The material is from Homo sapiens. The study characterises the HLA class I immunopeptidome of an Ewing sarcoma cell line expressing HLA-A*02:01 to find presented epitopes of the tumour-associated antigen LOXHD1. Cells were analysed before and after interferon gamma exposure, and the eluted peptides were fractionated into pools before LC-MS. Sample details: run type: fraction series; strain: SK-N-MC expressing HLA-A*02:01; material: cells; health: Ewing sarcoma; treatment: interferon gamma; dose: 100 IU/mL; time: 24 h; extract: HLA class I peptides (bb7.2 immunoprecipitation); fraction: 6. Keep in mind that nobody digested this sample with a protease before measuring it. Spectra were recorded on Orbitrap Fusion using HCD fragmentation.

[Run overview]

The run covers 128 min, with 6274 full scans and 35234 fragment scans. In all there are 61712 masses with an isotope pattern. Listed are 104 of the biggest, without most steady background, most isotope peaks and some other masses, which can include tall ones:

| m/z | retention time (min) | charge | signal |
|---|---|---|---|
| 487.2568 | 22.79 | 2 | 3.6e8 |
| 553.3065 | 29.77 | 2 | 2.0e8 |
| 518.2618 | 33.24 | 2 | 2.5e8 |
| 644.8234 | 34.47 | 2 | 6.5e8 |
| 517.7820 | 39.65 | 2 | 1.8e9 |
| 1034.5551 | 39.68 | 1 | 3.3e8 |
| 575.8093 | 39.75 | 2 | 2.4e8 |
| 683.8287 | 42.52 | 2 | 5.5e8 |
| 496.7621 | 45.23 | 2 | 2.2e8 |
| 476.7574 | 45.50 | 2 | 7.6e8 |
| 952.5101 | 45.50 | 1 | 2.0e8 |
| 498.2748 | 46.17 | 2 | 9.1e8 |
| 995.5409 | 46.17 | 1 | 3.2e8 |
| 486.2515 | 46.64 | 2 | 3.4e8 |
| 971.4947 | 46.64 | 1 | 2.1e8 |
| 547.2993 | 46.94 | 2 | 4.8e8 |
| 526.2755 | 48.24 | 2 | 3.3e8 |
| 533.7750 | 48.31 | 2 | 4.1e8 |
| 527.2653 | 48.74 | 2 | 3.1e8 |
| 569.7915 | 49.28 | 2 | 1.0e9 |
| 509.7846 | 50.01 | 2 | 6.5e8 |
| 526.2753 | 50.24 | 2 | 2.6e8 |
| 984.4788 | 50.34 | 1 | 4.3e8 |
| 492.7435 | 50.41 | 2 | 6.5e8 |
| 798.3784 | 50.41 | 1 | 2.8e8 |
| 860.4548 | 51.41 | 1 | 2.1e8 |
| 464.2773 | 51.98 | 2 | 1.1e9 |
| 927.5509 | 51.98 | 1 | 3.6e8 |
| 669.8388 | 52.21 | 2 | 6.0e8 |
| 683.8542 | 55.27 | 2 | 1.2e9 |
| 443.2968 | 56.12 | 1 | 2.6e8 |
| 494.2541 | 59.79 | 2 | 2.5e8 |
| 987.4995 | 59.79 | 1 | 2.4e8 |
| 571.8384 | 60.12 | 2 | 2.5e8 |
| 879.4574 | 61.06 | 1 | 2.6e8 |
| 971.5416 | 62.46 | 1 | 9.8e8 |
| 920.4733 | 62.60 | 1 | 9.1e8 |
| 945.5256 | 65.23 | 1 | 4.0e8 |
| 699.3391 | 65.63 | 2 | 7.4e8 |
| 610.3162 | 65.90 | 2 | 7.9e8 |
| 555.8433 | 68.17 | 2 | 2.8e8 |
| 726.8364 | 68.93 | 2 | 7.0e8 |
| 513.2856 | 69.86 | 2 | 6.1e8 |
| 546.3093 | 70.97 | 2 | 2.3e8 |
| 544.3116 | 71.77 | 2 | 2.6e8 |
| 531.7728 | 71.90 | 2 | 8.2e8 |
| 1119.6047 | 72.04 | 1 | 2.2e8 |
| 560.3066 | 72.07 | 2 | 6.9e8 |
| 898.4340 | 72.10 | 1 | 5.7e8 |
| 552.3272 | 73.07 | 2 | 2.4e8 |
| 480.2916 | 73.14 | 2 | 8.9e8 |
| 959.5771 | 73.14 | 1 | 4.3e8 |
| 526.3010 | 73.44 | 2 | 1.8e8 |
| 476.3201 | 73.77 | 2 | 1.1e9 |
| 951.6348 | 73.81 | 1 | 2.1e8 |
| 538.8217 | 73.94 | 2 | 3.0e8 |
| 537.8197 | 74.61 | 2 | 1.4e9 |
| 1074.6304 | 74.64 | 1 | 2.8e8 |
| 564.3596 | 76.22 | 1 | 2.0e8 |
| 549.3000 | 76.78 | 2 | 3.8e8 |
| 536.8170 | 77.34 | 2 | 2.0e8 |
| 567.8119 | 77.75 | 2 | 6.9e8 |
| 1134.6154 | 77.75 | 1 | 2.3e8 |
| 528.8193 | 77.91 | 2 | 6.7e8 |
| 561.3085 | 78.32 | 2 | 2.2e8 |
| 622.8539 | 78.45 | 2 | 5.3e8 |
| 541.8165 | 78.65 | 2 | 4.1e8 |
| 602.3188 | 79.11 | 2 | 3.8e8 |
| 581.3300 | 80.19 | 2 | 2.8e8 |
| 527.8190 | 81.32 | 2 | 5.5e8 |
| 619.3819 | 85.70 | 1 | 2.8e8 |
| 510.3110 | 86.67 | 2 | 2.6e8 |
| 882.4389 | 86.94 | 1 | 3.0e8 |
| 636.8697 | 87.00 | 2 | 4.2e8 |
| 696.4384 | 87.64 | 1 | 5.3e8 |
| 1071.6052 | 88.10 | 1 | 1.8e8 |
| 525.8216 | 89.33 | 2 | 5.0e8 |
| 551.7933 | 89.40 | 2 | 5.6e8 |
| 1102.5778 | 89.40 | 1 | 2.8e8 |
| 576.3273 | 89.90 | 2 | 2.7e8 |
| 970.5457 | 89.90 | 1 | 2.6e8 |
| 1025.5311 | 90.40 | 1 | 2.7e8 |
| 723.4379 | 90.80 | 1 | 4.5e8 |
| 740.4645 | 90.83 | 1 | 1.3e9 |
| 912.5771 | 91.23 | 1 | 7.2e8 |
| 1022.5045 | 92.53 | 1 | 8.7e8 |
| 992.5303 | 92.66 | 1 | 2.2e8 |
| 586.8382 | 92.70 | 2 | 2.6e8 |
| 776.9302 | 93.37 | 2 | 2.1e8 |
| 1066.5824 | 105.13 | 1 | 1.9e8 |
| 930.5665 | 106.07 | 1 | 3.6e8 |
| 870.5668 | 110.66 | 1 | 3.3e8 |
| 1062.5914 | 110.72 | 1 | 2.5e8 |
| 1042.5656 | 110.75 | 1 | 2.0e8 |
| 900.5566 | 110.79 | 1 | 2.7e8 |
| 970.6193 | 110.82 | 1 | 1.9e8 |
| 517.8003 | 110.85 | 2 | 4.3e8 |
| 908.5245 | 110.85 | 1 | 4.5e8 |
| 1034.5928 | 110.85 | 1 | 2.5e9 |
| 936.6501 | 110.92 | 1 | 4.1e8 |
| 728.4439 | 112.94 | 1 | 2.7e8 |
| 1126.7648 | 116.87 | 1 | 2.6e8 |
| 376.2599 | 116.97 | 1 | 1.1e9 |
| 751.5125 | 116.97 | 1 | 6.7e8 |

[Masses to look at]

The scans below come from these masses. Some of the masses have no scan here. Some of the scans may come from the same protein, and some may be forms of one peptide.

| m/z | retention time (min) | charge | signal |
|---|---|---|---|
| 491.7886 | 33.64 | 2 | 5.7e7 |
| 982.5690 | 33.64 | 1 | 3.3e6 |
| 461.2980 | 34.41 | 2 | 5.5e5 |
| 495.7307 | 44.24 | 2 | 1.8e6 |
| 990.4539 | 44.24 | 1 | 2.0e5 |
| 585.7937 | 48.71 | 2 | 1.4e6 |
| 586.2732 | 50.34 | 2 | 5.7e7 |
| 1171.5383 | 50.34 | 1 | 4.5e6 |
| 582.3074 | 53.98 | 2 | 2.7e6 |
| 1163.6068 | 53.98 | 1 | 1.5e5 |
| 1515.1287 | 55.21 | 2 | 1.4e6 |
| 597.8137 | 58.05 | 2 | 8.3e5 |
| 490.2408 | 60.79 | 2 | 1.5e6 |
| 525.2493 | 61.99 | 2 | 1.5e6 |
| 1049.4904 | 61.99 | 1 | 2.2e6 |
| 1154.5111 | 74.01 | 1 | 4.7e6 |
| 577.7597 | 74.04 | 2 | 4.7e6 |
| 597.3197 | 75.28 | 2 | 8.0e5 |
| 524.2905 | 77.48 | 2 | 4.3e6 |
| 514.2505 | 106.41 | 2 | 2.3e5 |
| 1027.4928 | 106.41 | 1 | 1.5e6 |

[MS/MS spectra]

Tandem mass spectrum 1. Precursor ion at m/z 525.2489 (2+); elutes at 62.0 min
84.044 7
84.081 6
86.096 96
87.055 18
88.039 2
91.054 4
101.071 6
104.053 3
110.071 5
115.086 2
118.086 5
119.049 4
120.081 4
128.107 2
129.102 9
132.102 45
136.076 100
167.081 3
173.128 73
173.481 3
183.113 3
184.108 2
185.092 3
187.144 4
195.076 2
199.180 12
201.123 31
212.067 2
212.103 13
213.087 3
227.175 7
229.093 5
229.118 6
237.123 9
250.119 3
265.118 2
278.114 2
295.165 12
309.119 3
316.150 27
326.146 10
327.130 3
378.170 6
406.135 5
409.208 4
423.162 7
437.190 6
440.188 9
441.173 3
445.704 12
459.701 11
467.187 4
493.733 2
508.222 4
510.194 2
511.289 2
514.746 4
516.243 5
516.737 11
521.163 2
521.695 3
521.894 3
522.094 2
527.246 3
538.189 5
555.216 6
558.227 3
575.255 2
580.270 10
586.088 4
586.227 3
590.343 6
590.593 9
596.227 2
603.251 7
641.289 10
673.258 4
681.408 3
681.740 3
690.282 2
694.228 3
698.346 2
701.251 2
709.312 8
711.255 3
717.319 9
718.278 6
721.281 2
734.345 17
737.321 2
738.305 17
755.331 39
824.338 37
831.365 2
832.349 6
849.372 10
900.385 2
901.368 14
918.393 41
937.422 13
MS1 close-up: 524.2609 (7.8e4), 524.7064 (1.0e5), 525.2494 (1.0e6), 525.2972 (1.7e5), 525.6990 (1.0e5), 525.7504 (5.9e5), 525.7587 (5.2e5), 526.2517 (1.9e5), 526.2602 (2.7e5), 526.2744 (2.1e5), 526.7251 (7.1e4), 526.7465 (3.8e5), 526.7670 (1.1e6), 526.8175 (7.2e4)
Fragment ions:
132.102  y1 +I
295.165  y2 +Y
409.208  y3 +N
734.345  y6 +PNN
849.372  y7 +D
201.123  b2 +SL
316.150  b3 +D
527.246  b5 +PN
641.289  b6 +N
755.331  b7 +N
918.393  b8 +Y
717.319  y6-NH3
831.365  y7-H2O
832.349  y7-NH3
183.113  b2-H2O
737.321  b7-H2O
738.305  b7-NH3
900.385  b8-H2O
901.368  b8-NH3
173.128  a2
516.243  p-H2O^2
516.737  p-NH3^2
184.108  PN-CO internal
185.092  DP-CO internal
212.103  PN internal
213.087  DP internal
229.093  NN internal
229.118  LD internal
250.119  NY-CO internal
278.114  NY internal
326.146  PNN internal
327.130  DPN internal
440.188  PNNN internal
441.173  DPNN internal
603.251  PNNNY internal
86.096  L/I immonium
87.055  N immonium
88.039  D immonium
136.076  Y immonium
Best candidate: SLDPNNNYI
Estimated confidence: 99%
Source protein: Protocadherin Fat 4 (FAT4, Q6V0I7)

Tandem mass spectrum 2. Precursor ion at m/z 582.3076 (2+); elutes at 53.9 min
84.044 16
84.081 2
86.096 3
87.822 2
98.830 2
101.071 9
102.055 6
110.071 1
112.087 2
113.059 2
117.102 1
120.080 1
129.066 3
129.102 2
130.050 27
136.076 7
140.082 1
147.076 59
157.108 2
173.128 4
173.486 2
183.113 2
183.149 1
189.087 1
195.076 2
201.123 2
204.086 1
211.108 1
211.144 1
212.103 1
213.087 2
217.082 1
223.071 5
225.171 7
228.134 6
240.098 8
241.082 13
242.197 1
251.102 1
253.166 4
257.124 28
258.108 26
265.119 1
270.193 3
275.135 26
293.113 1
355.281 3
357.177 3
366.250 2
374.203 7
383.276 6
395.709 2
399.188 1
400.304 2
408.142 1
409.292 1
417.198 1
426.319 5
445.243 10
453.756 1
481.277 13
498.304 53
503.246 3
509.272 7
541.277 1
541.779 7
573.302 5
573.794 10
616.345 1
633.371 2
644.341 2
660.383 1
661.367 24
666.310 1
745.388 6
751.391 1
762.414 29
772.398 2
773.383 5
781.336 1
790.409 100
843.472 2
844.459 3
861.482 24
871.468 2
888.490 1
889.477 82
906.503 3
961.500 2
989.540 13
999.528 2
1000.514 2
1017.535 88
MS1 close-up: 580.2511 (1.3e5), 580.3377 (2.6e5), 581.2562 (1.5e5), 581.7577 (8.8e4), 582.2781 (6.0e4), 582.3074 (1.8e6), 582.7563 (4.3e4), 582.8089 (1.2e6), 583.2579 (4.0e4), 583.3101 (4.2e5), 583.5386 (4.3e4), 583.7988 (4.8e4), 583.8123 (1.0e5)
Fragment ions:
147.076  y1 +Q
275.135  y2 +Q
374.203  y3 +V
503.246  y4 +E
666.310  y5 +Y
781.336  y6 +D
270.193  b2 +RL
383.276  b3 +L
498.304  b4 +D
661.367  b5 +Y
790.409  b6 +E
395.709  b6^2
889.477  b7 +V
445.243  b7^2
1017.535  b8 +Q
509.272  b8^2
129.066  y1-H2O
130.050  y1-NH3
257.124  y2-H2O
258.108  y2-NH3
357.177  y3-NH3
253.166  b2-NH3
366.250  b3-NH3
481.277  b4-NH3
644.341  b5-NH3
772.398  b6-H2O
773.383  b6-NH3
871.468  b7-H2O
999.528  b8-H2O
1000.514  b8-NH3
242.197  a2
355.281  a3
633.371  a5
762.414  a6
861.482  a7
989.540  a8
573.302  p-H2O^2
573.794  p-NH3^2
228.134  VQ internal
265.119  YE-CO internal
293.113  YE internal
408.142  DYE internal
84.044  E-H2O immonium
86.096  L/I immonium
101.071  Q immonium
102.055  E immonium
112.087  R-NH3 immonium
136.076  Y immonium
Best candidate: RLLDYEVQQ
Estimated confidence: 99%
Source protein: Protocadherin Fat 4 (FAT4, Q6V0I7)

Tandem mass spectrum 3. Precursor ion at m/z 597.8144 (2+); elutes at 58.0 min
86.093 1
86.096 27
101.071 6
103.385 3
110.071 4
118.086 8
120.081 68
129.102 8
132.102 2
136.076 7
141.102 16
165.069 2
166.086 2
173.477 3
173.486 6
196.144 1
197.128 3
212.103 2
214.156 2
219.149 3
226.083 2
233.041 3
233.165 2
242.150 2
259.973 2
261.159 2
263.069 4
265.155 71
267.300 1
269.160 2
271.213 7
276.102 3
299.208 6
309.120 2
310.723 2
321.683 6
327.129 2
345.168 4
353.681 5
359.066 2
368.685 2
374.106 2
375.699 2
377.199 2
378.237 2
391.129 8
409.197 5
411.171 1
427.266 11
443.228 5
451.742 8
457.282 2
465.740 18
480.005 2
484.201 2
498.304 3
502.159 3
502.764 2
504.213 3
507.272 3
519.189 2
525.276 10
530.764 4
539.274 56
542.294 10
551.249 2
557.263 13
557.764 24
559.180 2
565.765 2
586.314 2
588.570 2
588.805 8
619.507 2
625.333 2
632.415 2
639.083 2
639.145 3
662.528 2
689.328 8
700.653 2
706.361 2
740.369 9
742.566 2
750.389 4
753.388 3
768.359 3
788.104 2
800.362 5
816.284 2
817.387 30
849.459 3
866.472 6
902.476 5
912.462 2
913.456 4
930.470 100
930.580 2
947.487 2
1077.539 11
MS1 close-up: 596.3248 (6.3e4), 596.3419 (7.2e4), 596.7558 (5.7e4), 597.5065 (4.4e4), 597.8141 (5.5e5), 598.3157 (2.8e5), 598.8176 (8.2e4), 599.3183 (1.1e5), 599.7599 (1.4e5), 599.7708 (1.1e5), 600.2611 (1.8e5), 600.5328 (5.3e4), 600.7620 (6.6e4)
Fragment ions: no assignments
Best candidate: unknown

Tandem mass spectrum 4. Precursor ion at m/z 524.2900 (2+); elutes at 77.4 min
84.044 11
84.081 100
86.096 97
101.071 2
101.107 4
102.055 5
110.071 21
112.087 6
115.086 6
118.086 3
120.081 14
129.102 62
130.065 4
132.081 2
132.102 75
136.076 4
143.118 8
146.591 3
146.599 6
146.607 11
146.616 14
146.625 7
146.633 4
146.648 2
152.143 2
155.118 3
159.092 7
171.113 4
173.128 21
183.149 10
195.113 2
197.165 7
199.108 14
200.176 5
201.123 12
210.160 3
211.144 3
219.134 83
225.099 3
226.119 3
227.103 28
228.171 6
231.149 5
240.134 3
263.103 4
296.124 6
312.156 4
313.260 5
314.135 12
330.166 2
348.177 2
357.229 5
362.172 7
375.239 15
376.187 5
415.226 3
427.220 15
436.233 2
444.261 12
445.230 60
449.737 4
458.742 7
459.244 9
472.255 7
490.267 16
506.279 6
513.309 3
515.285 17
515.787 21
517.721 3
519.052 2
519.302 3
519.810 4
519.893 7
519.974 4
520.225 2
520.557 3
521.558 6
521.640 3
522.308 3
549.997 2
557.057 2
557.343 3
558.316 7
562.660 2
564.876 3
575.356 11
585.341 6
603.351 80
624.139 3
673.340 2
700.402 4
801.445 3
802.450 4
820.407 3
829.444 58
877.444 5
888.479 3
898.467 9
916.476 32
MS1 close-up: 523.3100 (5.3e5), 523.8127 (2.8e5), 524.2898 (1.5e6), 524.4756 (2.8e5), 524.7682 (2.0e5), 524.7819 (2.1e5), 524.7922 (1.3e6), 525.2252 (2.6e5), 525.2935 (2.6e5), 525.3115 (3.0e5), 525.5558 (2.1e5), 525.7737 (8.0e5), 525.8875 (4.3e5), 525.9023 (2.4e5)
Fragment ions:
132.102  y1 +L
219.134  y2 +S
348.177  y3 +E
445.230  y4 +P
558.316  y5 +L
673.340  y6 +D
820.407  y7 +F
228.171  b2 +KV
375.239  b3 +F
490.267  b4 +D
603.351  b5 +L
700.402  b6 +P
829.444  b7 +E
415.226  b7^2
916.476  b8 +S
458.742  b8^2
201.123  y2-H2O
330.166  y3-H2O
427.220  y4-H2O
210.160  b2-H2O
211.144  b2-NH3
357.229  b3-H2O
472.255  b4-H2O
585.341  b5-H2O
898.467  b8-H2O
449.737  b8-H2O^2
101.107  a1
200.176  a2
575.356  a5
888.479  a8
515.285  p-H2O^2
199.108  PE-CO internal
227.103  PE internal
263.103  FD internal
296.124  PES-H2O internal
314.135  PES internal
362.172  VFD internal
376.187  FDL internal
84.044  E-H2O immonium
84.081  K-NH3 immonium
86.096  L/I immonium
102.055  E immonium
120.081  F immonium
515.787  p-H2O^2 iso1
Best candidate: KVFDLPESL
Estimated confidence: 99%
Source protein: Kelch-like protein 13 (KLHL13, Q9P2N7) (or a close relative)

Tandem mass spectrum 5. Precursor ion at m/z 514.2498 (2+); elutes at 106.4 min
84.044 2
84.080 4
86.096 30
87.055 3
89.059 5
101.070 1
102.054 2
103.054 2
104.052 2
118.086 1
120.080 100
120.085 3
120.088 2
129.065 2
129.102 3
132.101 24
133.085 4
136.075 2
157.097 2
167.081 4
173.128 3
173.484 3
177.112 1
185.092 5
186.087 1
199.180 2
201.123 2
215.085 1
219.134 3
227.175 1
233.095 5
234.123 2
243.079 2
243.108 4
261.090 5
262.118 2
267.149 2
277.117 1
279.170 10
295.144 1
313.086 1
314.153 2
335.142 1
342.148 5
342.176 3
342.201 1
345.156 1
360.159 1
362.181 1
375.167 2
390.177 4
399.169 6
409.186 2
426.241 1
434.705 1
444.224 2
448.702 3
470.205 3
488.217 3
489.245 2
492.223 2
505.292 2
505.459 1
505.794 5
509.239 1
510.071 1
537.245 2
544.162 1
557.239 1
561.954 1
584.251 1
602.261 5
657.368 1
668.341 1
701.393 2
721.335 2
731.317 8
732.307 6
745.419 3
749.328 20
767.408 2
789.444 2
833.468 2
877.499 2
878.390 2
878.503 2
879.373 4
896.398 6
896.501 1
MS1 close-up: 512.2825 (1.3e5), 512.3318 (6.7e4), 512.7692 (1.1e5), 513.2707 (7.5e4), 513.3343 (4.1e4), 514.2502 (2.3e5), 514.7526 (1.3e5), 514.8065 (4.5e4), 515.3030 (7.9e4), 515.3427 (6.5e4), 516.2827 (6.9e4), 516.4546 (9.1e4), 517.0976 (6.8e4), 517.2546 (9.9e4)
Fragment ions:
132.101  y1 +L
279.170  y2 +F
426.241  y3 +F
668.341  y6 +GAN
767.408  y7 +V
261.090  b2 +EM
360.159  b3 +V
488.217  b5 +GA
602.261  b6 +N
749.328  b7 +F
896.398  b8 +F
243.079  b2-H2O
342.148  b3-H2O
399.169  b4-H2O
470.205  b5-H2O
584.251  b6-H2O
731.317  b7-H2O
732.307  b7-NH3
878.390  b8-H2O
879.373  b8-NH3
102.054  a1
233.095  a2
721.335  a7
101.070  GA-CO internal
129.065  GA internal
129.102  VG-CO internal
157.097  VG internal
186.087  AN internal
234.123  NF-CO internal
243.108  GAN internal
262.118  NF internal
267.149  FF-CO internal
295.144  FF internal
342.176  VGAN internal
390.177  GANF internal
409.186  NFF internal
84.044  E-H2O immonium
86.096  L/I immonium
87.055  N immonium
104.052  M immonium
120.080  F immonium
Best candidate: EMVGANFFL
Estimated confidence: 99%
Source protein: Sorting nexin-18 (SNX18, Q96RF0)

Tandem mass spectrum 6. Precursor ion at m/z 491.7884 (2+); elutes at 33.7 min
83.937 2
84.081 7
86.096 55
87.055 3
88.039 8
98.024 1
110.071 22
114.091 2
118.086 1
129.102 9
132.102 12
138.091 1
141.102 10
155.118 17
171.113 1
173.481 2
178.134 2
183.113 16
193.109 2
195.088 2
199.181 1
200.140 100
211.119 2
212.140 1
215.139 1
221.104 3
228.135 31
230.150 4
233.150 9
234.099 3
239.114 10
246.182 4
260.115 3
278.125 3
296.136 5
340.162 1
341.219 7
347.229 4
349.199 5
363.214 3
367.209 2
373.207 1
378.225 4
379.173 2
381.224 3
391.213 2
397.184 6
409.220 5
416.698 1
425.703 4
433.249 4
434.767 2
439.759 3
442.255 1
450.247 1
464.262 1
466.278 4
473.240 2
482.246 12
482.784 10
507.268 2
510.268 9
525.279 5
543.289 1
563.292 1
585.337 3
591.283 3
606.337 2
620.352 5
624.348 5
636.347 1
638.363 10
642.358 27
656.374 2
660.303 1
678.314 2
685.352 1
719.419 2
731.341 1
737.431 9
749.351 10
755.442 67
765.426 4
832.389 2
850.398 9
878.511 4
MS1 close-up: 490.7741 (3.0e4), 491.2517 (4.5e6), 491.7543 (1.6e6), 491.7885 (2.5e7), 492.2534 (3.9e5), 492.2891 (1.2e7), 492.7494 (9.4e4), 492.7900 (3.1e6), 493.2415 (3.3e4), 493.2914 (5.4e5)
Fragment ions:
118.086  y1 +V
246.182  y2 +K
347.229  y3 +T
585.337  y5 +TH
642.358  y6 +G
755.442  y7 +L
378.225  y7^2
434.767  y8^2 +I
228.135  b2 +NI
341.219  b3 +L
636.347  b6 +GTH
433.249  b8^2 +TK
466.278  y4-H2O
624.348  y6-H2O
737.431  y7-H2O
87.055  a1
200.140  a2
482.784  p-H2O^2
171.113  LG internal
211.119  TH-CO internal
212.140  TK-H2O internal
221.104  TH-H2O internal
230.150  TK internal
239.114  TH internal
278.125  GTH-H2O internal
296.136  GTH internal
340.162  THT internal
349.199  HTK-H2O internal
367.209  HTK internal
397.184  GTHT internal
409.220  LGTH internal
84.081  K-NH3 immonium
86.096  L/I immonium
110.071  H immonium
Best candidate: NILGTHTKV
Estimated confidence: 99%
Source protein: Signal transducer and activator of transcription 1-alpha/beta (STAT1, P42224)

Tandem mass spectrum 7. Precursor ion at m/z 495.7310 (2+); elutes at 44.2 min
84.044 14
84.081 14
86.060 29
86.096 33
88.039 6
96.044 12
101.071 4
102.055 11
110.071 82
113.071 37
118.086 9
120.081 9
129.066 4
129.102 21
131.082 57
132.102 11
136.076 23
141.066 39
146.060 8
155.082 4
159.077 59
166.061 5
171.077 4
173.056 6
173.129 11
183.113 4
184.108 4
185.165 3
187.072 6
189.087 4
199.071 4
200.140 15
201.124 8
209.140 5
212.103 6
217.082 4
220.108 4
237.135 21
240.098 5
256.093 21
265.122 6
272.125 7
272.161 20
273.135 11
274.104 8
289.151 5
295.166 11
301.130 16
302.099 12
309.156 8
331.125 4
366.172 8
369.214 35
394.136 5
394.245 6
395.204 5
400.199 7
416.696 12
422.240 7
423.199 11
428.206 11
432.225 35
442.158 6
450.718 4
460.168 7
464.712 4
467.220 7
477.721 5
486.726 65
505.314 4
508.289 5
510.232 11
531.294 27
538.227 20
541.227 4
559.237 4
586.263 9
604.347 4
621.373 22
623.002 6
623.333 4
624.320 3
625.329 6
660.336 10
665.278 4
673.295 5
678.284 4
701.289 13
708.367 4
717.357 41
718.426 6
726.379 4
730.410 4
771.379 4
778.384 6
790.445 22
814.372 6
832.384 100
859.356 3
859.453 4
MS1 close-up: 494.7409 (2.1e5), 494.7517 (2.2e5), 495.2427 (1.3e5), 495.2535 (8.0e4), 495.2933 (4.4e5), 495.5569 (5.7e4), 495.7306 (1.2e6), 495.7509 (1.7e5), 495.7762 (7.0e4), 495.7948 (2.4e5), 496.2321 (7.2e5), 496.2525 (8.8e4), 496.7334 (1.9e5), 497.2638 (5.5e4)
Fragment ions:
132.102  y1 +L
295.166  y2 +Y
432.225  y3 +H
531.294  y4 +V
660.336  y5 +E
717.357  y6 +G
832.384  y7 +D
416.696  y7^2
467.220  y8^2 +T
159.077  b2 +GT
274.104  b3 +D
331.125  b4 +G
460.168  b5 +E
559.237  b6 +V
859.356  b8 +HY
814.372  y7-H2O
141.066  b2-H2O
256.093  b3-H2O
442.158  b5-H2O
541.227  b6-H2O
678.284  b7-H2O
131.082  a2
486.726  p-H2O^2
173.056  DG internal
187.072  GE internal
189.087  TD-CO internal
199.071  TD-H2O internal
209.140  VH-CO internal
217.082  TD internal
237.135  VH internal
273.135  HY-CO internal
301.130  HY internal
302.099  DGE internal
400.199  VHY internal
423.199  GEVH internal
84.044  E-H2O immonium
86.096  L/I immonium
88.039  D immonium
102.055  E immonium
110.071  H immonium
136.076  Y immonium
Best candidate: GTDGEVHYL
Estimated confidence: 99%
Source protein: Protocadherin Fat 4 (FAT4, Q6V0I7)
Probably co-isolated: KAPPNLPPGV [z=2] - y1 118.086, b2 200.140, y3 272.161, y4 369.214, b4 394.245, b5 508.289, b6 621.373, b7 718.426, y8 790.445

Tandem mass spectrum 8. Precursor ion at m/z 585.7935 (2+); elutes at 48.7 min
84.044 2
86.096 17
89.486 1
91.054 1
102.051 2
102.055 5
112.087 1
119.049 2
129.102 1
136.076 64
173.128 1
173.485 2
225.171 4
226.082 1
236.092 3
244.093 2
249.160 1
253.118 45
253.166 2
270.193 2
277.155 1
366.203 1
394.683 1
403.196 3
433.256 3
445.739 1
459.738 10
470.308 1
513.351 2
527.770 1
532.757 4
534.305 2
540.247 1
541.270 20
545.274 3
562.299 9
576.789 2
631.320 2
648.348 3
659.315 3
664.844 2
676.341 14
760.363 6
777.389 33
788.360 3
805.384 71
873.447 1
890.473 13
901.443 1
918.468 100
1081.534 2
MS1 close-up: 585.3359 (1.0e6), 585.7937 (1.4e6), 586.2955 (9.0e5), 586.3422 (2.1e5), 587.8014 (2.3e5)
Fragment ions: no assignments
Best candidate: no reliable match

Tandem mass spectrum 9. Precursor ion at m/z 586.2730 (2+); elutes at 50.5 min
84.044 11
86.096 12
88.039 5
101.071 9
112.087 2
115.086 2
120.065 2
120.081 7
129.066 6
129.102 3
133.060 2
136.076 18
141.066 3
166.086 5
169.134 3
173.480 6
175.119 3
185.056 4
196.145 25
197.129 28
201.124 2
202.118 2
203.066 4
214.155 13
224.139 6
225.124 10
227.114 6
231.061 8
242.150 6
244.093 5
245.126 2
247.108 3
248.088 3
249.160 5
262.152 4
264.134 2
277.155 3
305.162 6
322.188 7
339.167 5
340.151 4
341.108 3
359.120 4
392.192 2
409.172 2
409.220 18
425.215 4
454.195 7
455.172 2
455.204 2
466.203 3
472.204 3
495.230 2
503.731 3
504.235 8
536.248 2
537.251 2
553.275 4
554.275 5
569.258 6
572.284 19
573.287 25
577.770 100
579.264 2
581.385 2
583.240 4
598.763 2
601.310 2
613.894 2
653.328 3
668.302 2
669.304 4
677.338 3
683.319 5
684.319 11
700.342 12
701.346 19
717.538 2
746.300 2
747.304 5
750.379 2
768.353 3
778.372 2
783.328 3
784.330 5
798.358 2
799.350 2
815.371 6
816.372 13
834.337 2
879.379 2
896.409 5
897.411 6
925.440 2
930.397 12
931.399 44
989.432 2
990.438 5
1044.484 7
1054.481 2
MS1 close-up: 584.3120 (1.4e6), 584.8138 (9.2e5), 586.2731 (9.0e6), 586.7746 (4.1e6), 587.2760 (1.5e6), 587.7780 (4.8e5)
Fragment ions:
166.086  y1 +F
322.188  y2 +R
409.220  y3 +S
572.284  y4 +Y
700.342  y5 +Q
815.371  y6 +D
930.397  y7 +D
242.150  b2 +QL
472.204  b4 +DD
503.731  b8^2
305.162  y2-NH3
392.192  y3-NH3
554.275  y4-H2O
683.319  y5-NH3
224.139  b2-H2O
225.124  b2-NH3
339.167  b3-H2O
340.151  b3-NH3
454.195  b4-H2O
583.240  b5-NH3
746.300  b6-NH3
989.432  b8-NH3
101.071  a1
214.155  a2
203.066  DD-CO internal
231.061  DD internal
244.093  DQ internal
359.120  DDQ internal
84.044  Q-NH3 immonium
86.096  L/I immonium
88.039  D immonium
112.087  R-NH3 immonium
120.081  F immonium
136.076  Y immonium
Best candidate: QLDDQYSRF
Estimated confidence: 99%
Source protein: Signal transducer and activator of transcription 1-alpha/beta (STAT1, P42224)

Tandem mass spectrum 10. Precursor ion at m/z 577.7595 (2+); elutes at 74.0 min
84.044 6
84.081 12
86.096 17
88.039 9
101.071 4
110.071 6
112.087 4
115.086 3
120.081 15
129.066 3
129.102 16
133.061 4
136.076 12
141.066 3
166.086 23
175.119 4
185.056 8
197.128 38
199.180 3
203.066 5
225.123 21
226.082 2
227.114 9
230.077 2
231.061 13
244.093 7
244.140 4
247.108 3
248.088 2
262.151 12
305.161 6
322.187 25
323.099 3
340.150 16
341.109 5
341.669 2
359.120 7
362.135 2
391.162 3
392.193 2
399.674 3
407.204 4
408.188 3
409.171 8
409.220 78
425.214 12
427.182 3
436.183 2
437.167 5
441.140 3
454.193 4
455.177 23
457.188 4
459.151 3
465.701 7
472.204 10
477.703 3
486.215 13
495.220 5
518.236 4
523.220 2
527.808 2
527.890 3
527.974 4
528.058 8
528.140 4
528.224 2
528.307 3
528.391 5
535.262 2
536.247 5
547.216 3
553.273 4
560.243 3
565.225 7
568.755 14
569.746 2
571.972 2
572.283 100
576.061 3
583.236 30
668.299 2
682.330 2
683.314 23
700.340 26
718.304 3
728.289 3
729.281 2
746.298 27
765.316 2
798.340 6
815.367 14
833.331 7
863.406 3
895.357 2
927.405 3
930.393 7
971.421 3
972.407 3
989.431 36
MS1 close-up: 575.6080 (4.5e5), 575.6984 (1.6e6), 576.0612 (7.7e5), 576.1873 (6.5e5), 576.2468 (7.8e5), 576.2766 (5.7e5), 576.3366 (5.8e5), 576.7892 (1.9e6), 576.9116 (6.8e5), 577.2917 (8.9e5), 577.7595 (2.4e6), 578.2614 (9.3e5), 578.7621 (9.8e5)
Relative to scan 9, the neutral mass is about 17.03 Da lighter. Recurring here: that scan's y1, y2, y3, y4, y5, y6 and y7. Shifted by that mass, divided by the ion's charge: that scan's b2 to 225.123, b4 to 455.177, b8^2 to 495.220.
Fragment ions:
166.086  y1 +F
322.187  y2 +R
409.220  y3 +S
572.283  y4 +Y
700.340  y5 +Q
815.367  y6 +D
408.188  y6^2
930.393  y7 +D
465.701  y7^2
225.123  b2 +[-17.0265]-QL
340.150  b3 +D
455.177  b4 +D
583.236  b5 +Q
746.298  b6 +Y
833.331  b7 +S
989.431  b8 +R
495.220  b8^2
305.161  y2-NH3
392.193  y3-NH3
682.330  y5-H2O
683.314  y5-NH3
341.669  y5-H2O^2
798.340  y6-NH3
399.674  y6-NH3^2
457.188  y7-NH3^2
437.167  b4-H2O
565.225  b5-H2O
728.289  b6-H2O
971.421  b8-H2O
972.407  b8-NH3
486.215  b8-H2O^2
84.044  a1
197.128  a2
427.182  a4
718.304  a6
568.755  p-H2O^2
203.066  DD-CO internal
231.061  DD internal
244.093  DQ internal
244.140  SR internal
359.120  DDQ internal
407.204  YSR internal
472.204  LDDQ internal
535.262  QYSR internal
86.096  L/I immonium
88.039  D immonium
101.071  Q immonium
112.087  R-NH3 immonium
120.081  F immonium
136.076  Y immonium
Best candidate: [-17.0265]-QLDDQYSRF
Estimated confidence: 99%
Source protein: Signal transducer and activator of transcription 1-alpha/beta (STAT1, P42224)

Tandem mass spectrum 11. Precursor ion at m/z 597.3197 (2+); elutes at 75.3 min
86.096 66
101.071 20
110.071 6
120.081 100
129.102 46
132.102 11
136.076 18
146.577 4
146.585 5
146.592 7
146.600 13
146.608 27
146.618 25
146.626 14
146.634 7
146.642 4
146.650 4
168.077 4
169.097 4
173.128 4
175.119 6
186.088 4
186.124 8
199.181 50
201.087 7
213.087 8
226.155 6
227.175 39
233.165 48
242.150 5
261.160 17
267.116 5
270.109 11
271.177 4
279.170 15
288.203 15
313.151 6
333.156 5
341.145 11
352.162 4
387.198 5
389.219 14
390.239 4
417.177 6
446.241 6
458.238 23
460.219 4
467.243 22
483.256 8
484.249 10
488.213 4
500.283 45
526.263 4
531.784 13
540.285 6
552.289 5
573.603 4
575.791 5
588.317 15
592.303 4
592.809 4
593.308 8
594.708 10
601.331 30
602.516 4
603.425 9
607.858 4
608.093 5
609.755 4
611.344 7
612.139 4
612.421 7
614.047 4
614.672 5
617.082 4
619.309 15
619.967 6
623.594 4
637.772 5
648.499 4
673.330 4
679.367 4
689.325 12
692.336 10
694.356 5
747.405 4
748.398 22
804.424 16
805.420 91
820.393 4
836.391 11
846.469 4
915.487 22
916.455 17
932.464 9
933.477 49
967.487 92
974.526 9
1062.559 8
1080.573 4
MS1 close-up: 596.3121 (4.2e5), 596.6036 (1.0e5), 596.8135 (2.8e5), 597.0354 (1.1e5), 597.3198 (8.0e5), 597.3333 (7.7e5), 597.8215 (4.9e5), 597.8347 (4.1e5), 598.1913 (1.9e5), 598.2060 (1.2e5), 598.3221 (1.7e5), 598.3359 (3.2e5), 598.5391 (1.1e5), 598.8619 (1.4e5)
Fragment ions:
132.102  y1 +L
288.203  y2 +R
500.283  y4 +PD
601.331  y5 +T
748.398  y6 +F
805.420  y7 +G
933.477  y8 +Q
467.243  y8^2
261.160  b2 +FL
389.219  b3 +Q
446.241  b4 +G
593.308  b5 +F
694.356  b6 +T
271.177  y2-NH3
483.256  y4-NH3
916.455  y8-NH3
458.238  y8-H2O^2
233.165  a2
588.317  p-H2O^2
186.088  QG internal
213.087  PD internal
242.150  LQ internal
333.156  QGF internal
86.096  L/I immonium
101.071  Q immonium
120.081  F immonium
Best candidate: FLQGFTPDRL
Estimated confidence: 99%
Source protein: Serine/threonine-protein kinase PLK2 (PLK2, Q9NYY3)

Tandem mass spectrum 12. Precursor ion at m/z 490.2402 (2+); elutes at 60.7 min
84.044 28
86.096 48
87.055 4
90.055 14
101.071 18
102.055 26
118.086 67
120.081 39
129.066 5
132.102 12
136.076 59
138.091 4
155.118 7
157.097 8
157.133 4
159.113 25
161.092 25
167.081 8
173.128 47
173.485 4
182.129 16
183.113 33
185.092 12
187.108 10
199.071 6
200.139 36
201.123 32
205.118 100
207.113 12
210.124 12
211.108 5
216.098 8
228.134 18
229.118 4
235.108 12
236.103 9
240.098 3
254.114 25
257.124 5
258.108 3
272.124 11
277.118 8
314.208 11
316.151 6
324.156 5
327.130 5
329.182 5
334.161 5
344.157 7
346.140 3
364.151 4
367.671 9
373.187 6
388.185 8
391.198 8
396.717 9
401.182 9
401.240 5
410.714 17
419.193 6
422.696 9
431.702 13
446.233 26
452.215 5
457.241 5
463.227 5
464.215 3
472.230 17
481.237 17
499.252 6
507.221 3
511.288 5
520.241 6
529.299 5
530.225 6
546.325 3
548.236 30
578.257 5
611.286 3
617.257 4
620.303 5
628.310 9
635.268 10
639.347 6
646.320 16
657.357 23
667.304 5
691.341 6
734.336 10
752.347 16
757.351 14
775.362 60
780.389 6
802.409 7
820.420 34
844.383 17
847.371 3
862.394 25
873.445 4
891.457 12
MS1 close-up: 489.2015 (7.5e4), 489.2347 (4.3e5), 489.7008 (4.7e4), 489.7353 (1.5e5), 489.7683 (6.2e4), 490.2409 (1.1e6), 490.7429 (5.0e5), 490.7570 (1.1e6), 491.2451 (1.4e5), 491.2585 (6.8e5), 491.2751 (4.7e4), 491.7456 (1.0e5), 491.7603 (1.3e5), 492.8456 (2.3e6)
Fragment ions:
118.086  y1 +V
205.118  y2 +S
334.161  y3 +E
752.347  y7
228.134  b2 +QV
499.252  b5 +PSS
646.320  b6 +F
775.362  b7 +E
862.394  b8 +S
187.108  y2-H2O
316.151  y3-H2O
734.336  y7-H2O
210.124  b2-H2O
211.108  b2-NH3
628.310  b6-H2O
757.351  b7-H2O
844.383  b8-H2O
101.071  a1
200.139  a2
254.114  PSS-H2O internal
272.124  PSS internal
346.140  SFE-H2O internal
364.151  SFE internal
419.193  PSSF internal
548.236  PSSFE internal
635.268  PSSFES internal
84.044  E-H2O immonium
102.055  E immonium
120.081  F immonium
Best candidate: QVPSSFESV
Estimated confidence: 99%
Source protein: Activating molecule in BECN1-regulated autophagy protein 1 (AMBRA1, Q9C0C7)
Probably co-isolated: SLLSQQYAA [z=2] - y1 90.055, y2 161.092, b2 201.123, b3 314.208, y3 324.156, b4 401.240, y4 452.215, b5 529.299, b6 657.357, y6 667.304, y7 780.389, b7 820.420, b8 891.457

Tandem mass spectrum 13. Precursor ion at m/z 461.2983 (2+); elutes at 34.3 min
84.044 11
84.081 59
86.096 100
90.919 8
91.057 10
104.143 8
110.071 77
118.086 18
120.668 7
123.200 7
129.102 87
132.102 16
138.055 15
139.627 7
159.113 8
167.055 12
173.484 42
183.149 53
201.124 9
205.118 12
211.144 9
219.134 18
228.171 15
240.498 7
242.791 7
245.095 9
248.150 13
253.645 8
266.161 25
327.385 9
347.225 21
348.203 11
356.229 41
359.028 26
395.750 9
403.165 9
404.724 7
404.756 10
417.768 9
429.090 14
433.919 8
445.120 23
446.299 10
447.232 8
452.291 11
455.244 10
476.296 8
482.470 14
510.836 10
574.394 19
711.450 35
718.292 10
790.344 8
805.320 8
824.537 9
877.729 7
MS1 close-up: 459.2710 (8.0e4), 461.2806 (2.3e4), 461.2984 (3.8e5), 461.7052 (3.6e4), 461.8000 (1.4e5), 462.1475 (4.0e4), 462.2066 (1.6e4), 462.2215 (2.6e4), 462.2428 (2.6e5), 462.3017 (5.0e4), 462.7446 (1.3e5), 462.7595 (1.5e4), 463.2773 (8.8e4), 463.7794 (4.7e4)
Fragment ions:
132.102  y1 +L
219.134  y2 +S
347.225  y3 +K
446.299  y4 +V
574.394  y5 +K
711.450  y6 +H
356.229  y6^2
824.537  y7 +L
211.144  b2 +PL
348.203  b3 +H
476.296  b4 +K
395.750  b7^2 +VKS
201.124  y2-H2O
183.149  a2
452.291  p-H2O^2
228.171  KV internal
266.161  HK internal
84.081  K-NH3 immonium
86.096  L/I immonium
110.071  H immonium
Best candidate: PLHKVKSL
Estimated confidence: 99%
Source protein: Serine/threonine-protein phosphatase 2A 56 kDa regulatory subunit delta isoform (PPP2R5D, Q14738) (or a close relative)

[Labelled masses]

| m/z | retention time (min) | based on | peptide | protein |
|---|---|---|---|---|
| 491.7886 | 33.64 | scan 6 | NILGTHTKV | STAT1 |
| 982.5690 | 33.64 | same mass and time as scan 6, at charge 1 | NILGTHTKV | STAT1 |
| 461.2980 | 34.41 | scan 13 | PLHKVKSL | PPP2R5D (or a close relative) |
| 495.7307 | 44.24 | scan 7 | GTDGEVHYL | FAT4 |
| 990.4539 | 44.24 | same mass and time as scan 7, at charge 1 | GTDGEVHYL | FAT4 |
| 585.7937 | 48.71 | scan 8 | unassigned | - |
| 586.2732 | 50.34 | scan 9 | QLDDQYSRF | STAT1 |
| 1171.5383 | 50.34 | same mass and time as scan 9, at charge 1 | QLDDQYSRF | STAT1 |
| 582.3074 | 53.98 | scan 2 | RLLDYEVQQ | FAT4 |
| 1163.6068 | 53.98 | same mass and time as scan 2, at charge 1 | RLLDYEVQQ | FAT4 |
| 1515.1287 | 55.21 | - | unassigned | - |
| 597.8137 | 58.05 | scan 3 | unassigned | - |
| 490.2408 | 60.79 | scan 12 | QVPSSFESV | AMBRA1 |
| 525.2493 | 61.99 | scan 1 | SLDPNNNYI | FAT4 |
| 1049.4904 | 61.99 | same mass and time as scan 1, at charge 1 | SLDPNNNYI | FAT4 |
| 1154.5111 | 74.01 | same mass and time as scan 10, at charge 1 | [-17.0265]-QLDDQYSRF | STAT1 |
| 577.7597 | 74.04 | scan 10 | [-17.0265]-QLDDQYSRF | STAT1 |
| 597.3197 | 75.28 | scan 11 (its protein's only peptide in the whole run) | FLQGFTPDRL | PLK2 (rests on one peptide) |
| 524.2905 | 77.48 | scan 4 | KVFDLPESL | KLHL13 (or a close relative) |
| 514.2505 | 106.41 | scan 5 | EMVGANFFL | SNX18 |
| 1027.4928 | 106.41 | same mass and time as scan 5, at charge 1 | EMVGANFFL | SNX18 |

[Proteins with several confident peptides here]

- Scans 1, 2 and 7: 3 peptides of Protocadherin Fat 4 (FAT4, Q6V0I7). These scans cover residues 1902-1910, 3328-3336 and 3990-3998 of its 4981 residues.
- Scans 6, 9 and 10: 2 peptides of Signal transducer and activator of transcription 1-alpha/beta (STAT1, P42224). These scans cover residues 63-71 and 381-389 of its 750 residues.